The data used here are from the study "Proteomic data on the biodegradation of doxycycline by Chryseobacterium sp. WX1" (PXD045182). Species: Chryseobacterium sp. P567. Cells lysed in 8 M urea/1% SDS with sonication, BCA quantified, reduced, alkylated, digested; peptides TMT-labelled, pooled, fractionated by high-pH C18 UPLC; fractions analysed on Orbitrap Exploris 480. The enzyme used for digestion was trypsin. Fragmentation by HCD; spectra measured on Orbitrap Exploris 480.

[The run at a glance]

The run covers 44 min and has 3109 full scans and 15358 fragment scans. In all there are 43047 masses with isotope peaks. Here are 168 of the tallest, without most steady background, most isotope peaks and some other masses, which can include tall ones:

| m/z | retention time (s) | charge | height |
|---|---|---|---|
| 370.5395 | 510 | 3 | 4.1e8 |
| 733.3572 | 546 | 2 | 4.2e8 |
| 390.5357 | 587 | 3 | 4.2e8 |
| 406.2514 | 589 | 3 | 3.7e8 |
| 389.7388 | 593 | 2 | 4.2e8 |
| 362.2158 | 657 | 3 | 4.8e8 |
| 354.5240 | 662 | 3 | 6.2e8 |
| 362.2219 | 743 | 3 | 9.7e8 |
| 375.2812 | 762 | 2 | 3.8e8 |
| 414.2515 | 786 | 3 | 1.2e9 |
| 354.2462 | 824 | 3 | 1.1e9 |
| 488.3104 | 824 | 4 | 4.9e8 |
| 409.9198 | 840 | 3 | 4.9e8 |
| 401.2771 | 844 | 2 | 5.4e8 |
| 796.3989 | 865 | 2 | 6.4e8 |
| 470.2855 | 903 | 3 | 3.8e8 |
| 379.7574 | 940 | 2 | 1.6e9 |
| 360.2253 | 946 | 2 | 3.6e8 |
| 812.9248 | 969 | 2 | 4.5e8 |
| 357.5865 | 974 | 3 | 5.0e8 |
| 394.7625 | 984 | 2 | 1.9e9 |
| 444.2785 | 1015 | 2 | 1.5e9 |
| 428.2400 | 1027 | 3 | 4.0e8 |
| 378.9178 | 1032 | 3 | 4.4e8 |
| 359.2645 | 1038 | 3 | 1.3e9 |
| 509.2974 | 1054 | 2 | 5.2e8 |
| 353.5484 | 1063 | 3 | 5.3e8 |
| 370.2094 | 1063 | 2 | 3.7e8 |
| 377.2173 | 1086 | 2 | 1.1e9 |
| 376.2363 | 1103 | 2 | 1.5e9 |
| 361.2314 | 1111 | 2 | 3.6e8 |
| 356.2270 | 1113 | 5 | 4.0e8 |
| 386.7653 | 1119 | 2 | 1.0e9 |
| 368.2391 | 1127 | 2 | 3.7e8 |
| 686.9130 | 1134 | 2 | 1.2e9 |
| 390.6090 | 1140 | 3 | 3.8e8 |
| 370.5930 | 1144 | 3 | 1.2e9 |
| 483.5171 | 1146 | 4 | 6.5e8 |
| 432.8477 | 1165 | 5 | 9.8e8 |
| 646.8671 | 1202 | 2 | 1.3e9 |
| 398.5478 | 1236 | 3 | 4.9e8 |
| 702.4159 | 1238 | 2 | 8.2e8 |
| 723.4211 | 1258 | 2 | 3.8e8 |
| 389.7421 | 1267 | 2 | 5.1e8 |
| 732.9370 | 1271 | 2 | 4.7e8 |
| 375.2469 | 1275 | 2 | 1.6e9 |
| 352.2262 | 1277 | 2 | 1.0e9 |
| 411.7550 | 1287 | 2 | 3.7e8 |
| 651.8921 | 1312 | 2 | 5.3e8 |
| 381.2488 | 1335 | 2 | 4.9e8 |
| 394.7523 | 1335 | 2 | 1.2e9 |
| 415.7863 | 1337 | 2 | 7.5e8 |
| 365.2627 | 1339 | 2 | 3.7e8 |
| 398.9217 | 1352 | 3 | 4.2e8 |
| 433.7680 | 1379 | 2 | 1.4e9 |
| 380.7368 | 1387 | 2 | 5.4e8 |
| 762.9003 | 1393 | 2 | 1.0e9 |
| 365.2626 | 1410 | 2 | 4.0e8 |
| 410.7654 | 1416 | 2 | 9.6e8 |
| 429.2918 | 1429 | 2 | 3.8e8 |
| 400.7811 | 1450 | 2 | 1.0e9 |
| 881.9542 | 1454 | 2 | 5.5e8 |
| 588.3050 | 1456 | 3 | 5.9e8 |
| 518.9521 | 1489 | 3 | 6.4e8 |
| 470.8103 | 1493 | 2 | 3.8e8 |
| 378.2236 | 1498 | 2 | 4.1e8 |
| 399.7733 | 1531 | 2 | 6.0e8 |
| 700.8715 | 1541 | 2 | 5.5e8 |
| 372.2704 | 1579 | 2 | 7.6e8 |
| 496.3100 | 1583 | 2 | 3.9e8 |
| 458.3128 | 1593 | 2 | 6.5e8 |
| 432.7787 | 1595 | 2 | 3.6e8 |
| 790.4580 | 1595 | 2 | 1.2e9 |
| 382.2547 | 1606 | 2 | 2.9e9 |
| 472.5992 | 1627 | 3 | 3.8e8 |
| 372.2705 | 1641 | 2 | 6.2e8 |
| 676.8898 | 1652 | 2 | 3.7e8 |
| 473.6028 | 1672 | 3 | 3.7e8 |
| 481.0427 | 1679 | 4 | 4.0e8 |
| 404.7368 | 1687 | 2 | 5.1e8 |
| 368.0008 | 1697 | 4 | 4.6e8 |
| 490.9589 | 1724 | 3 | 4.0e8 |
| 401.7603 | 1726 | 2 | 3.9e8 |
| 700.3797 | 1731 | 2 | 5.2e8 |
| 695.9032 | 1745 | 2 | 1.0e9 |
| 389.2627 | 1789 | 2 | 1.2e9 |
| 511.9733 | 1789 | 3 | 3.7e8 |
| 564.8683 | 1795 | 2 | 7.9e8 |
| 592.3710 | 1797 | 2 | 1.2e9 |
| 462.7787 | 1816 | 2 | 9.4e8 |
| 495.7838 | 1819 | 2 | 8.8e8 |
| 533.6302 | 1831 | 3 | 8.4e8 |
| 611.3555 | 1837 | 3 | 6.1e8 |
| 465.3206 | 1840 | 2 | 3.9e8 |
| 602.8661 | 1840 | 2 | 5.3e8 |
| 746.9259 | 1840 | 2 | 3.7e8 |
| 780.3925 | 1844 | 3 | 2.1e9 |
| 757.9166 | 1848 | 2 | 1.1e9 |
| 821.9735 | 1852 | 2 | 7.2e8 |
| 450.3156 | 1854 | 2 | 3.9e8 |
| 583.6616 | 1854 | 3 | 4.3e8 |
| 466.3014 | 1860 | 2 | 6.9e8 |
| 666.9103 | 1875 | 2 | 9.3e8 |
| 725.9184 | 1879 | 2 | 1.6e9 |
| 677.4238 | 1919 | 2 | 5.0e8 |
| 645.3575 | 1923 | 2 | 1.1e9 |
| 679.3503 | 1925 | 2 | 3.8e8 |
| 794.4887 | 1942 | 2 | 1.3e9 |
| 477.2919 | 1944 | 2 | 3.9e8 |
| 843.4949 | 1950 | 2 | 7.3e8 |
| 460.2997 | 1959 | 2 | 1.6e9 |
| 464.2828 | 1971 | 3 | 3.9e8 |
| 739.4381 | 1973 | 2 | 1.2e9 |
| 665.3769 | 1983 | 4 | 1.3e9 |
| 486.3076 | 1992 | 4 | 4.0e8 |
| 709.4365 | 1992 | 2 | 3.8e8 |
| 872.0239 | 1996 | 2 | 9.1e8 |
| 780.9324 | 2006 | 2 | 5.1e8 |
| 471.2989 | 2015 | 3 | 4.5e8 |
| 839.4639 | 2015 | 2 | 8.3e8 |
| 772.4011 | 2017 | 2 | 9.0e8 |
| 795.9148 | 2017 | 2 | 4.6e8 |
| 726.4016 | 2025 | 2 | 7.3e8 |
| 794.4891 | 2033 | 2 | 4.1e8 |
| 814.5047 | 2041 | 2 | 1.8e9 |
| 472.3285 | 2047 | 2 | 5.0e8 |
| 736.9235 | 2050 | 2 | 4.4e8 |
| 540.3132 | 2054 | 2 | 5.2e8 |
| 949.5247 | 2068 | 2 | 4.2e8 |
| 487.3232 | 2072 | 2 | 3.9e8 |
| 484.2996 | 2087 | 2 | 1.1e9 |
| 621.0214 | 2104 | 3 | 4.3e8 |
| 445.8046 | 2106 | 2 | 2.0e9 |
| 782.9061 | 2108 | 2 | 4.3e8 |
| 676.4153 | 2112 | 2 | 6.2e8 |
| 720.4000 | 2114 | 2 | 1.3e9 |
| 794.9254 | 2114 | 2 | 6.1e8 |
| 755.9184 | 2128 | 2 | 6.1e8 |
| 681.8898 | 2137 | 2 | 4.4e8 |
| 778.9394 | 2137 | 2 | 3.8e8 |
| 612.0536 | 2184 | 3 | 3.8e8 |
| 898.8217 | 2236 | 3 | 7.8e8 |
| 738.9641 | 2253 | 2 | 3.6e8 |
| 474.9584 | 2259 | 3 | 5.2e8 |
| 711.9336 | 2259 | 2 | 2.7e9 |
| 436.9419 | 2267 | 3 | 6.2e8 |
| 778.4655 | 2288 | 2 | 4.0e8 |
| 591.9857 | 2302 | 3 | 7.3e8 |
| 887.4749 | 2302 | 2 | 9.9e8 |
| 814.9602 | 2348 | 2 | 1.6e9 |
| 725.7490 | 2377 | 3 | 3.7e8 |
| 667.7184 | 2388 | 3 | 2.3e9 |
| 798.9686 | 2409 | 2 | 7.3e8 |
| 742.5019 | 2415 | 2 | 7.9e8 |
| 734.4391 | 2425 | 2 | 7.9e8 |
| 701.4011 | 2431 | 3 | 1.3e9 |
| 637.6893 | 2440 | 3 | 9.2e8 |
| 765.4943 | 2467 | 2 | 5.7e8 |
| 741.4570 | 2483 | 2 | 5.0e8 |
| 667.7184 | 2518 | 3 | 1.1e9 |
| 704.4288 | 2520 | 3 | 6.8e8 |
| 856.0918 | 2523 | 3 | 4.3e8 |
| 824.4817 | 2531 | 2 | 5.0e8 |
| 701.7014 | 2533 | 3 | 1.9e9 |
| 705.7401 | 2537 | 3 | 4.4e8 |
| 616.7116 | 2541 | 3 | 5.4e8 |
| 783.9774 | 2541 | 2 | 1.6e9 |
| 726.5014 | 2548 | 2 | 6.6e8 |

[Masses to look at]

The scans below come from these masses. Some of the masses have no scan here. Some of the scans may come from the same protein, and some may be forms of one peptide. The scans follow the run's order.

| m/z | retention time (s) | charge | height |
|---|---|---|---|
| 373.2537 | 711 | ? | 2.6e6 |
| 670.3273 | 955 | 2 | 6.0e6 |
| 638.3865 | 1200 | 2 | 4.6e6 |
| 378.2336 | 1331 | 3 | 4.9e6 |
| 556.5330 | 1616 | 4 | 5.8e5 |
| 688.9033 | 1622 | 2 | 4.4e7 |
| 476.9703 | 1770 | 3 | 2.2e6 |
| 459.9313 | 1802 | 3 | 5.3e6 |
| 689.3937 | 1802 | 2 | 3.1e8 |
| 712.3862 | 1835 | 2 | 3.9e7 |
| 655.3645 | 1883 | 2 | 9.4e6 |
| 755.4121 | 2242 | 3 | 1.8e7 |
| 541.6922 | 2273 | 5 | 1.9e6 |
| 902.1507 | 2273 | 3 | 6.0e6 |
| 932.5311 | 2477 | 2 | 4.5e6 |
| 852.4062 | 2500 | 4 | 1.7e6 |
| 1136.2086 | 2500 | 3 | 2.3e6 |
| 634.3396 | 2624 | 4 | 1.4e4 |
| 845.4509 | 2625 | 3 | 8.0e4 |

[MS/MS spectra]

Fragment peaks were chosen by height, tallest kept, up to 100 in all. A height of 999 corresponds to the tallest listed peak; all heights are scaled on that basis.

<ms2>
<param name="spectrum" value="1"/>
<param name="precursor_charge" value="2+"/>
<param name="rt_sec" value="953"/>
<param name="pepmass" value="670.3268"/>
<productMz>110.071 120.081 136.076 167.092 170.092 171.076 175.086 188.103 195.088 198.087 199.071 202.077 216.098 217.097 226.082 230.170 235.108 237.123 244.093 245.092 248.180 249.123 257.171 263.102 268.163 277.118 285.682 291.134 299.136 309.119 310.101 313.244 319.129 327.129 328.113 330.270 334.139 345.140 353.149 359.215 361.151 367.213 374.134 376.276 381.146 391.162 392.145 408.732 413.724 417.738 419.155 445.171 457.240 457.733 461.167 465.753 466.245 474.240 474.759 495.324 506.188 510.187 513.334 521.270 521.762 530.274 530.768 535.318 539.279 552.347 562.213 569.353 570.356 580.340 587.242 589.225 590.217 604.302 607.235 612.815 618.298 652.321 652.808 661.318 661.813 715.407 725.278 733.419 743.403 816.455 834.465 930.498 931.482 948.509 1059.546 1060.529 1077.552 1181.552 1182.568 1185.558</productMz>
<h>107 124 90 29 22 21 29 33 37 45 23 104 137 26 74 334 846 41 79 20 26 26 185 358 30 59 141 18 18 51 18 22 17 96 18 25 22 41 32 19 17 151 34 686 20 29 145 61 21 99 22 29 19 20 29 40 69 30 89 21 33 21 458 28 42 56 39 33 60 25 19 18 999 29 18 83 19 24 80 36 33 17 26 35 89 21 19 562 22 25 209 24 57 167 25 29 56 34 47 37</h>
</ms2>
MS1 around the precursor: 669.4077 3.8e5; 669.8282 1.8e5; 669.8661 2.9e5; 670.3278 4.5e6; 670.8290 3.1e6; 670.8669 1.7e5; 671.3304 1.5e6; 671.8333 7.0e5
First choice: DFENTYGHK(tmt)
Estimated confidence: high, 99%
Not ruled out: n/a
What each peak is:
110.07 imm(H)
120.08 imm(F)
136.08 imm(Y)
167.09 internal-GH-CO
188.10 internal-NT-CO
195.09 internal-GH
198.09 internal-NT-H2O
216.10 internal-NT
226.08 internal-EN-H2O
230.17 cleaved tag
235.11 a2
244.09 internal-EN
245.09 b2-H2O
249.12 internal-FE-CO
263.10 b2
277.12 internal-FE
327.13 internal-ENT-H2O
345.14 internal-ENT
367.21 y4²⁺
374.13 b3-H2O
376.28 y1
391.16 internal-FEN
392.15 b3
408.73 y5-H2O²⁺
417.74 y5²⁺
465.75 y6-H2O²⁺
466.25 y6-NH3²⁺
474.76 y6²⁺
495.32 y2-H2O
506.19 b4
513.33 y2
530.27 y7-H2O²⁺
530.77 y7-NH3²⁺
539.28 y7²⁺
552.35 y3-H2O
570.36 y3
589.23 b5-H2O
604.30 y8-NH3²⁺
607.24 b5
612.82 y8²⁺
661.32 p-H2O²⁺
661.81 p-NH3²⁺
715.41 y4-H2O
733.42 y4
816.46 y5-H2O
834.47 y5
930.50 y6-H2O
931.48 y6-NH3
948.51 y6
1059.55 y7-H2O
1060.53 y7-NH3
1077.55 y7

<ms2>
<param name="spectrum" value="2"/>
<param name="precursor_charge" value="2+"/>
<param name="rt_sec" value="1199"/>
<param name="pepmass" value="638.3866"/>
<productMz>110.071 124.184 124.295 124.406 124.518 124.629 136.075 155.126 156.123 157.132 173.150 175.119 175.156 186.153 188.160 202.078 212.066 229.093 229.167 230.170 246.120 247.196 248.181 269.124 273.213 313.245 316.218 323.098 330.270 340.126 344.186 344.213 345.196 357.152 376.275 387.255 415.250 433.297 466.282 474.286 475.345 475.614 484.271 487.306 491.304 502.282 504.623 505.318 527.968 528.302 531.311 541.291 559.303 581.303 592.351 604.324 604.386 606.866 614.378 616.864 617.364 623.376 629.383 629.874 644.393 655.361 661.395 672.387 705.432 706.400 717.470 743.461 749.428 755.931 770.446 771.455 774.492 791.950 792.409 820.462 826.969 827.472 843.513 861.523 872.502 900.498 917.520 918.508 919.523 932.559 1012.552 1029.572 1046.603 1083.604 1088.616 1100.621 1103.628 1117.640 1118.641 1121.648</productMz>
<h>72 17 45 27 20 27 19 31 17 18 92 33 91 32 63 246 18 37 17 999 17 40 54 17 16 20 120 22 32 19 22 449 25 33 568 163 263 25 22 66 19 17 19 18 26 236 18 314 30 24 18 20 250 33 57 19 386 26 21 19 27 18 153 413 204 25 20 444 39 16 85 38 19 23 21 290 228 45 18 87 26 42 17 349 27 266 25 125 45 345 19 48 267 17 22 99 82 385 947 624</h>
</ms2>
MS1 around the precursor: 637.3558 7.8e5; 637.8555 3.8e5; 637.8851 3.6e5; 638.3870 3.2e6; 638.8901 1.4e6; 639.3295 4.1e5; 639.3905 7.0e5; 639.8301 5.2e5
First choice: (tmt)-NASGIVEK(tmt)
Estimated confidence: high, 99%
Not ruled out: n/a
What each peak is:
230.17 cleaved tag
316.22 a1
344.21 b1
376.28 y1
387.26 a2
415.25 b2
474.29 a3
484.27 b3-H2O
487.31 y2-H2O
502.28 b3
505.32 y2
531.31 a4
541.29 b4-H2O
559.30 b4
604.39 y3
629.38 p-H2O²⁺
629.87 p-NH3²⁺
644.39 a5
655.36 b5-NH3
672.39 b5
717.47 y4
743.46 a6
771.46 b6
774.49 y5
843.51 y6-H2O
861.52 y6
872.50 a7
900.50 b7
932.56 y7

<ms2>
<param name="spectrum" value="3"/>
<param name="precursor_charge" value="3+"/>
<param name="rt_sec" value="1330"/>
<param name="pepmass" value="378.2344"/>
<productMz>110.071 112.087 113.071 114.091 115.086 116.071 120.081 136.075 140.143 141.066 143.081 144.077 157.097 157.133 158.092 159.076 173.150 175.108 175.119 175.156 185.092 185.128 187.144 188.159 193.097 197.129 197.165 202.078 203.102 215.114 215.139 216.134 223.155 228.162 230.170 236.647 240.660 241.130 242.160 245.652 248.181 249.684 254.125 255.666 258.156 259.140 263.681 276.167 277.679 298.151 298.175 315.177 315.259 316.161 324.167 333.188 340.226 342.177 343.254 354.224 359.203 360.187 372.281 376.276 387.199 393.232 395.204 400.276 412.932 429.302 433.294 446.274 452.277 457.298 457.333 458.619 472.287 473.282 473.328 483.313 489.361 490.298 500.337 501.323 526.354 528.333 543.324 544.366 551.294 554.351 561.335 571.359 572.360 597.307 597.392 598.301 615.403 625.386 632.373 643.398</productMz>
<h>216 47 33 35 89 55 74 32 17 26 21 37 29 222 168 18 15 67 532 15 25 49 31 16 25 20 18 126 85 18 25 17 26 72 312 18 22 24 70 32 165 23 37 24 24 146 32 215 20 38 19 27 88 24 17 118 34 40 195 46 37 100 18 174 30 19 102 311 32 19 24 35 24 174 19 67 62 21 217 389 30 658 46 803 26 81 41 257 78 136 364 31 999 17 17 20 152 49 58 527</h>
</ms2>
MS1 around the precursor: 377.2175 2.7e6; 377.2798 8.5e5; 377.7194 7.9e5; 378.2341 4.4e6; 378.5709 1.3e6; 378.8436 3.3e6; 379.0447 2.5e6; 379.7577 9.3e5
First choice: (tmt)-LGTAAITTR
Estimated confidence: high, 99%
Not ruled out: n/a
What each peak is:
112.09 imm(R-NH3)
115.09 internal-AA-CO
141.07 internal-GT-H2O
143.08 internal-AA
157.13 internal-AI-CO
158.09 y1-NH3
159.08 internal-GT
175.11 internal-TT-CO
175.12 y1
185.09 internal-TT-H2O
185.13 internal-AI
187.14 internal-IT-CO
197.13 internal-IT-H2O
203.10 internal-TT
215.14 internal-IT
230.17 cleaved tag
236.65 y4-H2O²⁺
245.65 y4²⁺
258.16 y2-H2O
259.14 y2-NH3
276.17 y2
315.26 a1
343.25 b1
359.20 y3-H2O
360.19 y3-NH3
372.28 a2
400.28 b2
472.29 y4-H2O
473.33 a3
483.31 b3-H2O
490.30 y4
501.32 b3
543.32 y5-H2O
544.37 a4
554.35 b4-H2O
561.34 y5
572.36 b4
615.40 a5
625.39 b5-H2O
632.37 y6
643.40 b5

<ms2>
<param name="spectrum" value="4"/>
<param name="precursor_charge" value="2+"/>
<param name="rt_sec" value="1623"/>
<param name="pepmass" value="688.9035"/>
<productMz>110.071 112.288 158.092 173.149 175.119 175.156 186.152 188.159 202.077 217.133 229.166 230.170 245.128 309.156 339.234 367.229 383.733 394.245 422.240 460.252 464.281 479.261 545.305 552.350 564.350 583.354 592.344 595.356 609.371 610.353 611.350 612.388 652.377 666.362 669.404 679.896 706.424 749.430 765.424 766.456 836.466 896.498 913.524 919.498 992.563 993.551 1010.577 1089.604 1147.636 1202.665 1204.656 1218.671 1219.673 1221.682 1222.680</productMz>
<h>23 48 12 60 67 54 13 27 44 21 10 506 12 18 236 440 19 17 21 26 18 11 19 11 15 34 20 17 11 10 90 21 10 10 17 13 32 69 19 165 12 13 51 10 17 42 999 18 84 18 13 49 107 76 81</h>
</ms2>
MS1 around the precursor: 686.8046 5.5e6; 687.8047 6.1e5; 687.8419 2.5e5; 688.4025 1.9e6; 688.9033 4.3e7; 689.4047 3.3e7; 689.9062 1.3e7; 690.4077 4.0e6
First choice: (tmt)-HPFPGPGLGIR
Estimated confidence: high, 99%
Not ruled out: n/a
What each peak is:
110.07 imm(H)
158.09 y1-NH3
175.12 y1
217.13 internal-PF-CO
230.17 cleaved tag
245.13 internal-PF
309.16 internal-PGPG
339.23 a1
367.23 b1
383.73 y8²⁺
422.24 internal-PGPGL
460.25 b7²⁺
464.28 b2
479.26 internal-PGPGLG
545.31 b9²⁺
583.35 a3
595.36 y6-NH3
611.35 b3
612.39 y6
652.38 y7-NH3
669.40 y7
679.90 p-H2O²⁺
749.43 y8-NH3
765.42 b5
766.46 y8
896.50 y9-NH3
913.52 y9
919.50 b7
993.55 y10-NH3
1010.58 y10
1089.60 b9

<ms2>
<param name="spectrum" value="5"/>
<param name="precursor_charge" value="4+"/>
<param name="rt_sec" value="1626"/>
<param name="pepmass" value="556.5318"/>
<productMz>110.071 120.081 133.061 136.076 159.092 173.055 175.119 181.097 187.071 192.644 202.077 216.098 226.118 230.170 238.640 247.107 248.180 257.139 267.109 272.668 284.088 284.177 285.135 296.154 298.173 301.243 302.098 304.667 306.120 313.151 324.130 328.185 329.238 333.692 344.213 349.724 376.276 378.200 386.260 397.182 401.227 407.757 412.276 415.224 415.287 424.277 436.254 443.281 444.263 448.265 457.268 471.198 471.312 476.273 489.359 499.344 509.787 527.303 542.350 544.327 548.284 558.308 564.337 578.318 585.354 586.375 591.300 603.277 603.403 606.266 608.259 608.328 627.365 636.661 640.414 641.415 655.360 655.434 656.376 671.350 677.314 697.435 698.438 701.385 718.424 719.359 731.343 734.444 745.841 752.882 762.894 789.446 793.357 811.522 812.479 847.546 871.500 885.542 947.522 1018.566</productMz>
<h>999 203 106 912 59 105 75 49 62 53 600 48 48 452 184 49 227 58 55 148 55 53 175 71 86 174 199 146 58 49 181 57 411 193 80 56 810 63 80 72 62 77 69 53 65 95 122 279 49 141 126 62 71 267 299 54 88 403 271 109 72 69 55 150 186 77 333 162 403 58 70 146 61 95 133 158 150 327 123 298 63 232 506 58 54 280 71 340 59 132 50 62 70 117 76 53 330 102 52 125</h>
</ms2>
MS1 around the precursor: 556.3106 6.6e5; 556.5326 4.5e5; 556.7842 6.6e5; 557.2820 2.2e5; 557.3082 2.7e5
First choice: (tmt)-VM(ox)DQYGEHFHMNIK(tmt)
Estimated confidence: high, 99%
Not ruled out: n/a
What each peak is:
110.07 imm(H)
120.08 imm(F)
136.08 imm(Y)
187.07 internal-GE
230.17 cleaved tag
257.14 internal-HF-CO
267.11 internal-EH
285.14 internal-HF
301.24 a1
306.12 internal-GEH-H2O
324.13 internal-GEH
329.24 b1
376.28 y1
412.28 b2-CH4SO
436.25 y5²⁺
471.20 internal-GEHF
476.27 b2
489.36 y2
509.79 y6²⁺
527.30 b3-CH4SO
578.32 y7²⁺
586.38 y3-NH3
591.30 b3
603.28 b8²⁺
603.40 y3
655.36 b4-CH4SO
671.35 y9²⁺
719.36 b4
734.44 y4
752.88 y10²⁺
871.50 y5
1018.57 y6

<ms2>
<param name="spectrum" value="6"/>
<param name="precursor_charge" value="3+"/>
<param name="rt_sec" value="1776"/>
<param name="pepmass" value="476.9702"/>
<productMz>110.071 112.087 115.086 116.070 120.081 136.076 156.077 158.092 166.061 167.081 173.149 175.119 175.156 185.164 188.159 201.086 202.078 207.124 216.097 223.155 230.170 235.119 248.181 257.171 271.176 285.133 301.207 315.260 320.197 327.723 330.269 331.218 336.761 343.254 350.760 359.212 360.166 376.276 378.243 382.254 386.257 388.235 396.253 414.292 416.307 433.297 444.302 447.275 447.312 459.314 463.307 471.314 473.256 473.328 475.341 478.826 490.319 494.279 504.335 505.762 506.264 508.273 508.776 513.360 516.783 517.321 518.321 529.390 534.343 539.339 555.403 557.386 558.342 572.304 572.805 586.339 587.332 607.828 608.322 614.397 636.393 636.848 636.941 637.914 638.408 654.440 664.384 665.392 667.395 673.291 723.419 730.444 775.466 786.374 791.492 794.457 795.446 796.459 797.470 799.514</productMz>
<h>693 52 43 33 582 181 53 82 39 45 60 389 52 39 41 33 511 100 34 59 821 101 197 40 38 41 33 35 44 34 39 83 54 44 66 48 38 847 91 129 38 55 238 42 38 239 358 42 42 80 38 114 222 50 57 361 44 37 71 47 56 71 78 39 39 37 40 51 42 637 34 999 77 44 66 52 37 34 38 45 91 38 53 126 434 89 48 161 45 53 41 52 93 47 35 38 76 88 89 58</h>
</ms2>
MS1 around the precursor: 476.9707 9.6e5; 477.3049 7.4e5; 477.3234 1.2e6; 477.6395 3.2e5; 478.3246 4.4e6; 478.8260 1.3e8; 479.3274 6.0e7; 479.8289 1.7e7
First choice: (tmt)-TLLPHVYK(tmt)
Estimated confidence: high, 99%
Not ruled out: n/a
What each peak is:
110.07 imm(H)
136.08 imm(Y)
230.17 cleaved tag
331.22 b1
376.28 y1
388.24 y4²⁺
396.25 b5²⁺
416.31 a2
444.30 b2
529.39 a3
539.34 y2
557.39 b3
638.41 y3
654.44 b4
775.47 y4
791.49 b5

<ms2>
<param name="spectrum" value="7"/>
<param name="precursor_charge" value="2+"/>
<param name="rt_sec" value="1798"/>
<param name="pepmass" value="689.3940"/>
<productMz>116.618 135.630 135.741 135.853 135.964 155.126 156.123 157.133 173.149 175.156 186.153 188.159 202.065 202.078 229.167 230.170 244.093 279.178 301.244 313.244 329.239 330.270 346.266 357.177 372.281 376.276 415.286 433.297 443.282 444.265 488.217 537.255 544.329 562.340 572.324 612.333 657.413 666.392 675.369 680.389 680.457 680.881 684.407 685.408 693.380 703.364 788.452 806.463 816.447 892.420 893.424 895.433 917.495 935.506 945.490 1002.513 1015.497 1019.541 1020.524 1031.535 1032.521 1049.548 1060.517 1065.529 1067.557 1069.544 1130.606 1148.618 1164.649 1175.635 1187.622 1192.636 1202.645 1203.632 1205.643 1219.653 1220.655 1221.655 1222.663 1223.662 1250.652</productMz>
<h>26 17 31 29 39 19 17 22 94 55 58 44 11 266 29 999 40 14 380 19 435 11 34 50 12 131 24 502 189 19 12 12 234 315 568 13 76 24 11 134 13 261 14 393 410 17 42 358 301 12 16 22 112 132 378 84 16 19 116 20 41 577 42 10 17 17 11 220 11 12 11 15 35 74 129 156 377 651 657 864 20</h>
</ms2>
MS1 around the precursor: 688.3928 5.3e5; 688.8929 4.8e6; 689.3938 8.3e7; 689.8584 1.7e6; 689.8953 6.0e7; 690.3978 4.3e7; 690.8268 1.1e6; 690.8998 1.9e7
First choice: (tmt)-VNELMEGK(tmt)
Estimated confidence: high, 99%
Not ruled out: n/a
What each peak is:
230.17 cleaved tag
244.09 internal-NE
301.24 a1
329.24 b1
357.18 internal-NEL
376.28 y1
415.29 a2
433.30 y2
443.28 b2
488.22 internal-NELM
544.33 a3
562.34 y3
572.32 b3
657.41 a4
675.37 y4-H2O
680.39 p-H2O²⁺
680.88 p-NH3²⁺
685.41 b4
693.38 y4
788.45 y5-H2O
806.46 y5
816.45 b5
917.50 y6-H2O
935.51 y6
945.49 b6
1002.51 b7
1031.54 y7-H2O
1032.52 y7-NH3
1049.55 y7

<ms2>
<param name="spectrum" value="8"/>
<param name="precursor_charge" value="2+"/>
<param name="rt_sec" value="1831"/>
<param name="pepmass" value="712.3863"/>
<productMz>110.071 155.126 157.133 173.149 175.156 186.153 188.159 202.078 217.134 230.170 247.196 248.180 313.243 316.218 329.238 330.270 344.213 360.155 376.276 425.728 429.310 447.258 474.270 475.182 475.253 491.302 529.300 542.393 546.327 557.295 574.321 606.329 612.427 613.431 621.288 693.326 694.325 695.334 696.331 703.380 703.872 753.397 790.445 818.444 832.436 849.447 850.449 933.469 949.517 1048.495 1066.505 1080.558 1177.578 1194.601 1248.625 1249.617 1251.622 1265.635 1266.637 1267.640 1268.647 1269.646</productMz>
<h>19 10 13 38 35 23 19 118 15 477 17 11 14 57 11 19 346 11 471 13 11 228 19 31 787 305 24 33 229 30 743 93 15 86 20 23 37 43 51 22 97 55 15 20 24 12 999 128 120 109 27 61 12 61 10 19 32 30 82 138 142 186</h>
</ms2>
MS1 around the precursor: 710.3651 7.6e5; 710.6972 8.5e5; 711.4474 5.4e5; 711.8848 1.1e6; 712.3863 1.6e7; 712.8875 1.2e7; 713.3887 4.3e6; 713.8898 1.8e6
First choice: (tmt)-NMVPFDDK(tmt)
Estimated confidence: high, 99%
Not ruled out: n/a
What each peak is:
230.17 cleaved tag
316.22 a1
344.21 b1
360.16 internal-PFD
376.28 y1
425.73 y5²⁺
447.26 a2
475.18 internal-PFDD
475.25 b2
491.30 y2
546.33 a3
557.30 b3-NH3
574.32 b3
606.33 y3
703.38 p-H2O²⁺
703.87 p-NH3²⁺
753.40 y4
790.45 a5
818.44 b5
832.44 y5-H2O
850.45 y5
933.47 b6
949.52 y6
1048.50 b7
1080.56 y7

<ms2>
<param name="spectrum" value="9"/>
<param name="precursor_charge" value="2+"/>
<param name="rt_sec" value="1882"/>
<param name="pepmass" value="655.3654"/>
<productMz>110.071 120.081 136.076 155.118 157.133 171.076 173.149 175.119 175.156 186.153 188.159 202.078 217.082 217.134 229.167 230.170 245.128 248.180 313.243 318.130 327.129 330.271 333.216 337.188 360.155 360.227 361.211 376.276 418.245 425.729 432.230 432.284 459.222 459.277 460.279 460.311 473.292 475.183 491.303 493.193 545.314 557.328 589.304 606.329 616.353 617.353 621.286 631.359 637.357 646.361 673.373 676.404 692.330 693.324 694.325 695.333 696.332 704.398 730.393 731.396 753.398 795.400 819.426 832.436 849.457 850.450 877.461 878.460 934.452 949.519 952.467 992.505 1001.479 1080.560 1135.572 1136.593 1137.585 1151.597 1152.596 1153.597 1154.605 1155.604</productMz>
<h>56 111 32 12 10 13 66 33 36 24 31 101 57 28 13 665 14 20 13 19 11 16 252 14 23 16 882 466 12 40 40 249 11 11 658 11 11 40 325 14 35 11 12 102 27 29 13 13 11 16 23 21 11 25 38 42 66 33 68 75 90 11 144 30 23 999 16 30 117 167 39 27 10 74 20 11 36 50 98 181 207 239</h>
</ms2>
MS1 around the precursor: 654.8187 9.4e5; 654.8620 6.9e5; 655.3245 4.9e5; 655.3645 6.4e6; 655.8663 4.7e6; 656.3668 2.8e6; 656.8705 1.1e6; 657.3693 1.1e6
Against scan 8, this peptide measures about 114.04 Da lighter. Recurring here: scan 8's y1, y2, y3, y4, y5, y5²⁺ and y6. Shifted by that mass: that scan's b2 to 361.21 (b1 here), b3 to 460.28 (b2 here), b5 to 704.40 (b4 here), b6 to 819.43 (b5 here), b7 to 934.45 (b6 here).
First choice: (tmt)-MVPFDDK(tmt)
Estimated confidence: high, 99%
Not ruled out: n/a
What each peak is:
120.08 imm(F)
217.13 internal-PF-CO
230.17 cleaved tag
245.13 internal-PF
333.22 a1
360.16 internal-PFD
361.21 b1
376.28 y1
425.73 y5²⁺
432.28 a2
459.22 internal-VPFD
460.28 b2
473.29 y2-H2O
475.18 internal-PFDD
491.30 y2
557.33 b3
589.30 y3-NH3
606.33 y3
646.36 p-H2O²⁺
676.40 a4
704.40 b4
753.40 y4
819.43 b5
832.44 y5-H2O
850.45 y5
934.45 b6
949.52 y6

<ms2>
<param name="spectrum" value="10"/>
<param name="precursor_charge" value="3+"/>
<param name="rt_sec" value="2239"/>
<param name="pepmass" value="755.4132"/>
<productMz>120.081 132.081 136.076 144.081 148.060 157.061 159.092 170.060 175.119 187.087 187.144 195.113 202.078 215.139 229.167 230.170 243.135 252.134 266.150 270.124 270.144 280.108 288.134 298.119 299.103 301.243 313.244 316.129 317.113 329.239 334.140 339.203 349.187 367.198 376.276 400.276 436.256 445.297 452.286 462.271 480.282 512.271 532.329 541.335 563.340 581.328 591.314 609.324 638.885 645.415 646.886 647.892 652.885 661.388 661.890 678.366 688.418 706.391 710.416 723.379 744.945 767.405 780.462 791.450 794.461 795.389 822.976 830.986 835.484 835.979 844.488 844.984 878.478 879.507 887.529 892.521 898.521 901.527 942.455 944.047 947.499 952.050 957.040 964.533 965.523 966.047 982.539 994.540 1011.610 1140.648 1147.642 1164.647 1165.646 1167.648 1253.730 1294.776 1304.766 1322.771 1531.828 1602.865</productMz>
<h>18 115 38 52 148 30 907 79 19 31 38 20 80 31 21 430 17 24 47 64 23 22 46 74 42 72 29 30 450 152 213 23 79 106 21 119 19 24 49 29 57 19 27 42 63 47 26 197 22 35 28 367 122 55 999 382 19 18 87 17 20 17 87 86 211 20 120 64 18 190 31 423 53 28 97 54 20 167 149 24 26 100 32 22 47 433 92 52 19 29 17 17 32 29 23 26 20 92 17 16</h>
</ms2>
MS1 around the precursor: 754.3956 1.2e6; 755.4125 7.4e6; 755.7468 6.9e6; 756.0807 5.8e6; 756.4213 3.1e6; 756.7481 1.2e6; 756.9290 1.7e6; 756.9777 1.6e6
First choice: (tmt)-VAYDISSK(tmt)PPATIEWE
Estimated confidence: high, 99%
Not ruled out: n/a
What each peak is:
136.08 imm(Y)
148.06 y1
159.09 imm(W)
187.14 internal-TI-CO
195.11 internal-PP
215.14 internal-TI
230.17 cleaved tag
243.14 internal-IE
252.13 internal-PAT-H2O
266.15 internal-PPA
270.14 internal-PAT
301.24 a1
316.13 y2-H2O
329.24 b1
334.14 y2
367.20 internal-PPAT
400.28 b2
445.30 internal-SK(tmt)
480.28 internal-PPATI
512.27 internal-PATIE
532.33 internal-SSK(tmt)
563.34 b3
609.32 internal-PPATIE
645.42 internal-ISSK(tmt)
652.89 b8-H2O²⁺
661.89 b8²⁺
678.37 b4
710.42 b9²⁺
791.45 b5
794.46 b11²⁺
835.98 b12-H2O²⁺
844.98 b12²⁺
878.48 b6
892.52 b13-H2O²⁺
901.53 b13²⁺
942.46 y8
947.50 b7-H2O
957.04 b14-H2O²⁺
966.05 b14²⁺
1294.78 a8
1304.77 b8-H2O
1322.77 b8

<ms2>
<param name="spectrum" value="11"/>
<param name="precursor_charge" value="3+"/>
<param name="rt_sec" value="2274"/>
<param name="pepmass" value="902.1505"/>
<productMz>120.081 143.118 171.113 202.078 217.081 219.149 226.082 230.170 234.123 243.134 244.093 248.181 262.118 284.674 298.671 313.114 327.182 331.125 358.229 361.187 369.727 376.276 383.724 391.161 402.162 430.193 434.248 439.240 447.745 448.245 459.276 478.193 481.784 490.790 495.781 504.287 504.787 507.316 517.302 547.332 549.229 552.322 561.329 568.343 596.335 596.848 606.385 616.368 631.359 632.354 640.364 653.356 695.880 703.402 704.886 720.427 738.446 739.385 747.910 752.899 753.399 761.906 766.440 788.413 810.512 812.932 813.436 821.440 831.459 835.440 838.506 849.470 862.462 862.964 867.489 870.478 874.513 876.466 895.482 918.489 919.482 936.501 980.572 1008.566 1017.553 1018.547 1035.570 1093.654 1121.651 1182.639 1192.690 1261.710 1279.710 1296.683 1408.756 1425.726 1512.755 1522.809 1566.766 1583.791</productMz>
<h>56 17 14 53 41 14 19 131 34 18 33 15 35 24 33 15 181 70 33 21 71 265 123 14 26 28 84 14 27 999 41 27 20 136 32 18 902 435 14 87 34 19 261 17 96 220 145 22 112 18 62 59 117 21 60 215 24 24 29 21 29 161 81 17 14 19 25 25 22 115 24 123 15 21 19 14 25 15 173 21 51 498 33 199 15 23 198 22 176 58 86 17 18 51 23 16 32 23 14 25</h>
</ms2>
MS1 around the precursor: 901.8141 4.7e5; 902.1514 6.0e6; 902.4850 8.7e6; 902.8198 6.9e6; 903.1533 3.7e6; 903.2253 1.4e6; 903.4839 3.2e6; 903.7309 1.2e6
First choice: (tmt)-QTHGLELIASENFVSENVMK(tmt)
Estimated confidence: high, 99%
Not ruled out: n/a
What each peak is:
120.08 imm(F)
143.12 internal-GL-CO
171.11 internal-GL
217.08 internal-SE
226.08 internal-EN-H2O
230.17 cleaved tag
234.12 internal-NF-CO
243.13 internal-LE
244.09 internal-EN
262.12 internal-NF
298.67 b3²⁺
313.11 internal-SEN-H2O
327.18 b4²⁺
331.13 internal-SEN
358.23 b1
361.19 internal-NFV
376.28 y1
383.72 b5²⁺
391.16 internal-ENF
402.16 internal-ASEN
430.19 internal-VSEN
439.24 b6-H2O²⁺
448.25 b6²⁺
459.28 b2
478.19 internal-SENF
495.78 b7-H2O²⁺
504.79 b7²⁺
507.32 y2
552.32 b8-H2O²⁺
561.33 b8²⁺
568.34 a3
596.34 b3
596.85 b9²⁺
606.39 y3
631.36 b10-H2O²⁺
640.36 b10²⁺
653.36 b4
695.88 b11-H2O²⁺
703.40 y4-NH3
704.89 b11²⁺
720.43 y4
738.45 a5
752.90 b12-H2O²⁺
753.40 b12-NH3²⁺
761.91 b12²⁺
766.44 b5
831.46 y5-H2O
835.44 b13²⁺
849.47 y5
867.49 a6
876.47 b14-NH3²⁺
895.48 b6
918.49 y6-H2O
919.48 y6-NH3
936.50 y6
980.57 a7
1008.57 b7
1017.55 y7-H2O
1018.55 y7-NH3
1035.57 y7
1093.65 a8
1121.65 b8
1182.64 y8
1192.69 b9
1261.71 b10-H2O
1279.71 b10
1296.68 y9
1408.76 b11
1425.73 y10
1512.76 y11
1522.81 b12
1566.77 y12-NH3
1583.79 y12

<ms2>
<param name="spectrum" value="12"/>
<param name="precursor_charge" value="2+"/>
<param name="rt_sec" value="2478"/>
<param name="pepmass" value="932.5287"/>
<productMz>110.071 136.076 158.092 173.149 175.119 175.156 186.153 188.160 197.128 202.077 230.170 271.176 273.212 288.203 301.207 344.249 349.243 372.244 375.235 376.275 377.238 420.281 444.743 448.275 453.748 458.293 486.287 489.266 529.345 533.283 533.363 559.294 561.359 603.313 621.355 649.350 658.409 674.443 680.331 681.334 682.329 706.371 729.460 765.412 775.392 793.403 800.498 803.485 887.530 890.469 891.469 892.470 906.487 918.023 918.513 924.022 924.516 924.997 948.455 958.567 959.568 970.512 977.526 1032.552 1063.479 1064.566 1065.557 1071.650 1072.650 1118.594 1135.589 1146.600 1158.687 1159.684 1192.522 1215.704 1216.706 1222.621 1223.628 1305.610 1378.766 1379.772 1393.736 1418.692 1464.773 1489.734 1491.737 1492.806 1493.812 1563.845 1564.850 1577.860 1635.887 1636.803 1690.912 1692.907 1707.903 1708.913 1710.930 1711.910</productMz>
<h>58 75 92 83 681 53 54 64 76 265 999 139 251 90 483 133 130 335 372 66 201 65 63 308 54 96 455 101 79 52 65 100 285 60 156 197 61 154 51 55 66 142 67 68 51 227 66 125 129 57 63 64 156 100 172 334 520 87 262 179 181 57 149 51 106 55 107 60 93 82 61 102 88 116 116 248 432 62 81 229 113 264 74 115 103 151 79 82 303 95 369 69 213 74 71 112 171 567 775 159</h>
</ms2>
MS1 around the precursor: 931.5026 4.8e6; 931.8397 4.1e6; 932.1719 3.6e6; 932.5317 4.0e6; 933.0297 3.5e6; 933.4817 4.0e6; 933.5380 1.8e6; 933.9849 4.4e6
First choice: (tmt)-AANYGSIASASLGAILR
Estimated confidence: high, 99%
Not ruled out: n/a
What each peak is:
136.08 imm(Y)
158.09 y1-NH3
175.12 y1
230.17 cleaved tag
271.18 y2-NH3
273.21 a1
288.20 y2
301.21 b1
344.25 a2
372.24 b2
458.29 a3
486.29 b3
529.35 y5
621.36 a4
649.35 b4
706.37 b5
729.46 y7
765.41 a6
775.39 b6-H2O
793.40 b6
800.50 y8
887.53 y9
906.49 b7
924.02 p-NH3²⁺
924.52 p-NH3²⁺ iso1
958.57 y10
959.57 y10 iso1
977.53 b8
1071.65 y11
1135.59 b10
1158.69 y12
1159.68 y12 iso1
1215.70 y13
1222.62 b11
1223.63 b11 iso1
1378.77 y14
1492.81 y15
1563.85 y16

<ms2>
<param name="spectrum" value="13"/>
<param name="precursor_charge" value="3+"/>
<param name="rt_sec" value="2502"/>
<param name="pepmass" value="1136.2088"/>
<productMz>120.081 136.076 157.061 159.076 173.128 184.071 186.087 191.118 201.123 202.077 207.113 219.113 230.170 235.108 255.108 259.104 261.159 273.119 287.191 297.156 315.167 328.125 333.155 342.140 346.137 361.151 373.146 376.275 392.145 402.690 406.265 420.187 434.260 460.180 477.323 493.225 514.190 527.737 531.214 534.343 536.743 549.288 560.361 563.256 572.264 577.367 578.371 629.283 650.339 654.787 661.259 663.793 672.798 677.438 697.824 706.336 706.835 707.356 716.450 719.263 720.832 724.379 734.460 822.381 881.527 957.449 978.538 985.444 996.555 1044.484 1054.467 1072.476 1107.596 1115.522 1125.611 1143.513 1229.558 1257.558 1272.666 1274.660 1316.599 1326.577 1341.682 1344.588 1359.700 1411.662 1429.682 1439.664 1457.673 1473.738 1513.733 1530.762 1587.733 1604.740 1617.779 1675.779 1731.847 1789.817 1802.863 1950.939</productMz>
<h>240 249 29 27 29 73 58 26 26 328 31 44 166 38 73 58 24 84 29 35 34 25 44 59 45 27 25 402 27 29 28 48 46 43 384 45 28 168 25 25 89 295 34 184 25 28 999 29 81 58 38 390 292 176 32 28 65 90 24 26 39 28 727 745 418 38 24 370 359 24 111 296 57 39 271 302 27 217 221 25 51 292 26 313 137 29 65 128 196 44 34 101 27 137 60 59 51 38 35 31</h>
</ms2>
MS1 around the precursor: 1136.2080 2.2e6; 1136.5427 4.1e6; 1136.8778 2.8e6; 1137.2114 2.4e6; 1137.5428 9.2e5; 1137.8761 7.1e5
First choice: (tmt)-GFDTGDYSANSIFANSGNSFEDFGVTTK(tmt)
Estimated confidence: high, 99%
Not ruled out: n/a
What each peak is:
120.08 imm(F)
136.08 imm(Y)
159.08 internal-TG
173.13 internal-SI-CO
186.09 internal-AN
191.12 internal-FA-CO
201.12 internal-SI
207.11 internal-SF-CO
219.11 internal-FA
230.17 cleaved tag
235.11 internal-SF
255.11 internal-SAN-H2O
259.10 internal-NSG
261.16 internal-IF
273.12 internal-SAN
287.19 b1
297.16 internal-NSI-H2O
315.17 internal-NSI
333.16 internal-FAN
346.14 internal-SGNS
373.15 internal-NSGN
376.28 y1
392.15 internal-FED
406.27 a2
420.19 internal-FANS
434.26 b2
477.32 y2
549.29 b3
560.36 y3-H2O
578.37 y3
650.34 b4
677.44 y4
707.36 b5
716.45 y5-H2O
734.46 y5
822.38 b6
881.53 y6
957.45 a7
978.54 y7-H2O
985.44 b7
996.56 y7
1044.48 a8
1054.47 b8-H2O
1072.48 b8
1107.60 y8-H2O
1115.52 a9
1143.51 b9
1229.56 a10
1257.56 b10
1272.67 y9
1316.60 a11
1326.58 b11-H2O
1341.68 y10-H2O
1344.59 b11
1359.70 y10
1429.68 a12
1439.66 b12-H2O
1457.67 b12
1473.74 y11
1513.73 y12-NH3
1530.76 y12
1604.74 b13
1675.78 b14
1731.85 y14
1789.82 b15
1802.86 y15

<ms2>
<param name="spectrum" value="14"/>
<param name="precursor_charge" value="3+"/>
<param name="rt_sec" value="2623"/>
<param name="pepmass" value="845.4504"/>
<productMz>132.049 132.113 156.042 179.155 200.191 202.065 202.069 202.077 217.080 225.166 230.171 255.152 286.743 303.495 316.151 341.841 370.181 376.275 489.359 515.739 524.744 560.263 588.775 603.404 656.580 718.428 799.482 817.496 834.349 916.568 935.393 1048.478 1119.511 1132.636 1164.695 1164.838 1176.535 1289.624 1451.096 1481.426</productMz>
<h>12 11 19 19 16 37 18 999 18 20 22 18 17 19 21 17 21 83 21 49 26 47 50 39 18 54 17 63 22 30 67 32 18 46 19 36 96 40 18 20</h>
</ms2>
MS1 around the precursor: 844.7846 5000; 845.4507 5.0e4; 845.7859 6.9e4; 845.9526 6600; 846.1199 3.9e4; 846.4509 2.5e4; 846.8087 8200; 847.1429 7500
First choice: (tmt)-ENDMDTIAGLISEVVDNIK(tmt)
Estimated confidence: high, 99%
Not ruled out: n/a
What each peak is:
230.17 cleaved tag
316.15 internal-SEV
376.28 y1
489.36 y2
603.40 y3
718.43 y4
799.48 y5-H2O
817.50 y5
834.35 b5
916.57 y6
935.39 b6
1048.48 b7
1119.51 b8
1132.64 y8
1176.54 b9
1289.62 b10

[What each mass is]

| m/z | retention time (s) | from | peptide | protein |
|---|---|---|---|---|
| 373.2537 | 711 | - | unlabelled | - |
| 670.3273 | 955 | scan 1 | DFENTYGHK(tmt) | glyA |
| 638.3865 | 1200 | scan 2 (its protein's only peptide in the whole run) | (tmt)-NASGIVEK(tmt) | Protein glutaminase domain-containing protein (A0A411DLS3) (rests on one peptide) |
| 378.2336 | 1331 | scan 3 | (tmt)-LGTAAITTR | glyA |
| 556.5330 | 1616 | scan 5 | (tmt)-VM(ox)DQYGEHFHMNIK(tmt) | guaA |
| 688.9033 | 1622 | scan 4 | (tmt)-HPFPGPGLGIR | guaA |
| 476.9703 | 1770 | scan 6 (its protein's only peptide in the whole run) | (tmt)-TLLPHVYK(tmt) | DUF4595 domain-containing protein (A0A411DR71) (rests on one peptide) |
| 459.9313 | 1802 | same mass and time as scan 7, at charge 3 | (tmt)-VNELMEGK(tmt) | glyA |
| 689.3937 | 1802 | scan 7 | (tmt)-VNELMEGK(tmt) | glyA |
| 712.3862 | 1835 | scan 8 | (tmt)-NMVPFDDK(tmt) | glyA |
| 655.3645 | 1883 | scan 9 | (tmt)-MVPFDDK(tmt) | glyA |
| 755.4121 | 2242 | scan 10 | (tmt)-VAYDISSK(tmt)PPATIEWE | guaA |
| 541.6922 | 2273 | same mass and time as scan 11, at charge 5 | (tmt)-QTHGLELIASENFVSENVMK(tmt) | glyA |
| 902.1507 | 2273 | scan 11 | (tmt)-QTHGLELIASENFVSENVMK(tmt) | glyA |
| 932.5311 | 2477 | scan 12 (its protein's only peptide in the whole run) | (tmt)-AANYGSIASASLGAILR | DUF853 family protein (A0AAD0YUZ5) (rests on one peptide) |
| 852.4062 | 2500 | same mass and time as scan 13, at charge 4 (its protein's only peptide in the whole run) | (tmt)-GFDTGDYSANSIFANSGNSFEDFGVTTK(tmt) | Tetratricopeptide repeat protein (A0A411DS80) (rests on one peptide) |
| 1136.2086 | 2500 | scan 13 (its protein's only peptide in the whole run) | (tmt)-GFDTGDYSANSIFANSGNSFEDFGVTTK(tmt) | Tetratricopeptide repeat protein (A0A411DS80) (rests on one peptide) |
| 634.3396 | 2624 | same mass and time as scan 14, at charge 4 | (tmt)-ENDMDTIAGLISEVVDNIK(tmt) | glyA |
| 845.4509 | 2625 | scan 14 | (tmt)-ENDMDTIAGLISEVVDNIK(tmt) | glyA |

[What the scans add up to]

- Scans 1, 3, 7, 8, 9, 11 and 14: 7 peptides of Serine hydroxymethyltransferase (glyA, A0AAD0YTT6, Chryseobacterium indologenes). These scans cover residues 15-34, 234-242, 350-357, 367-375, 379-397 and 409-416 of its 421 residues.
- Scans 4, 5 and 10: 3 peptides of GMP synthase [glutamine-hydrolyzing] (guaA, A0A1Z3VYQ0, Chryseobacterium indologenes). These scans cover residues 258-271, 385-395 and 494-509 of its 509 residues.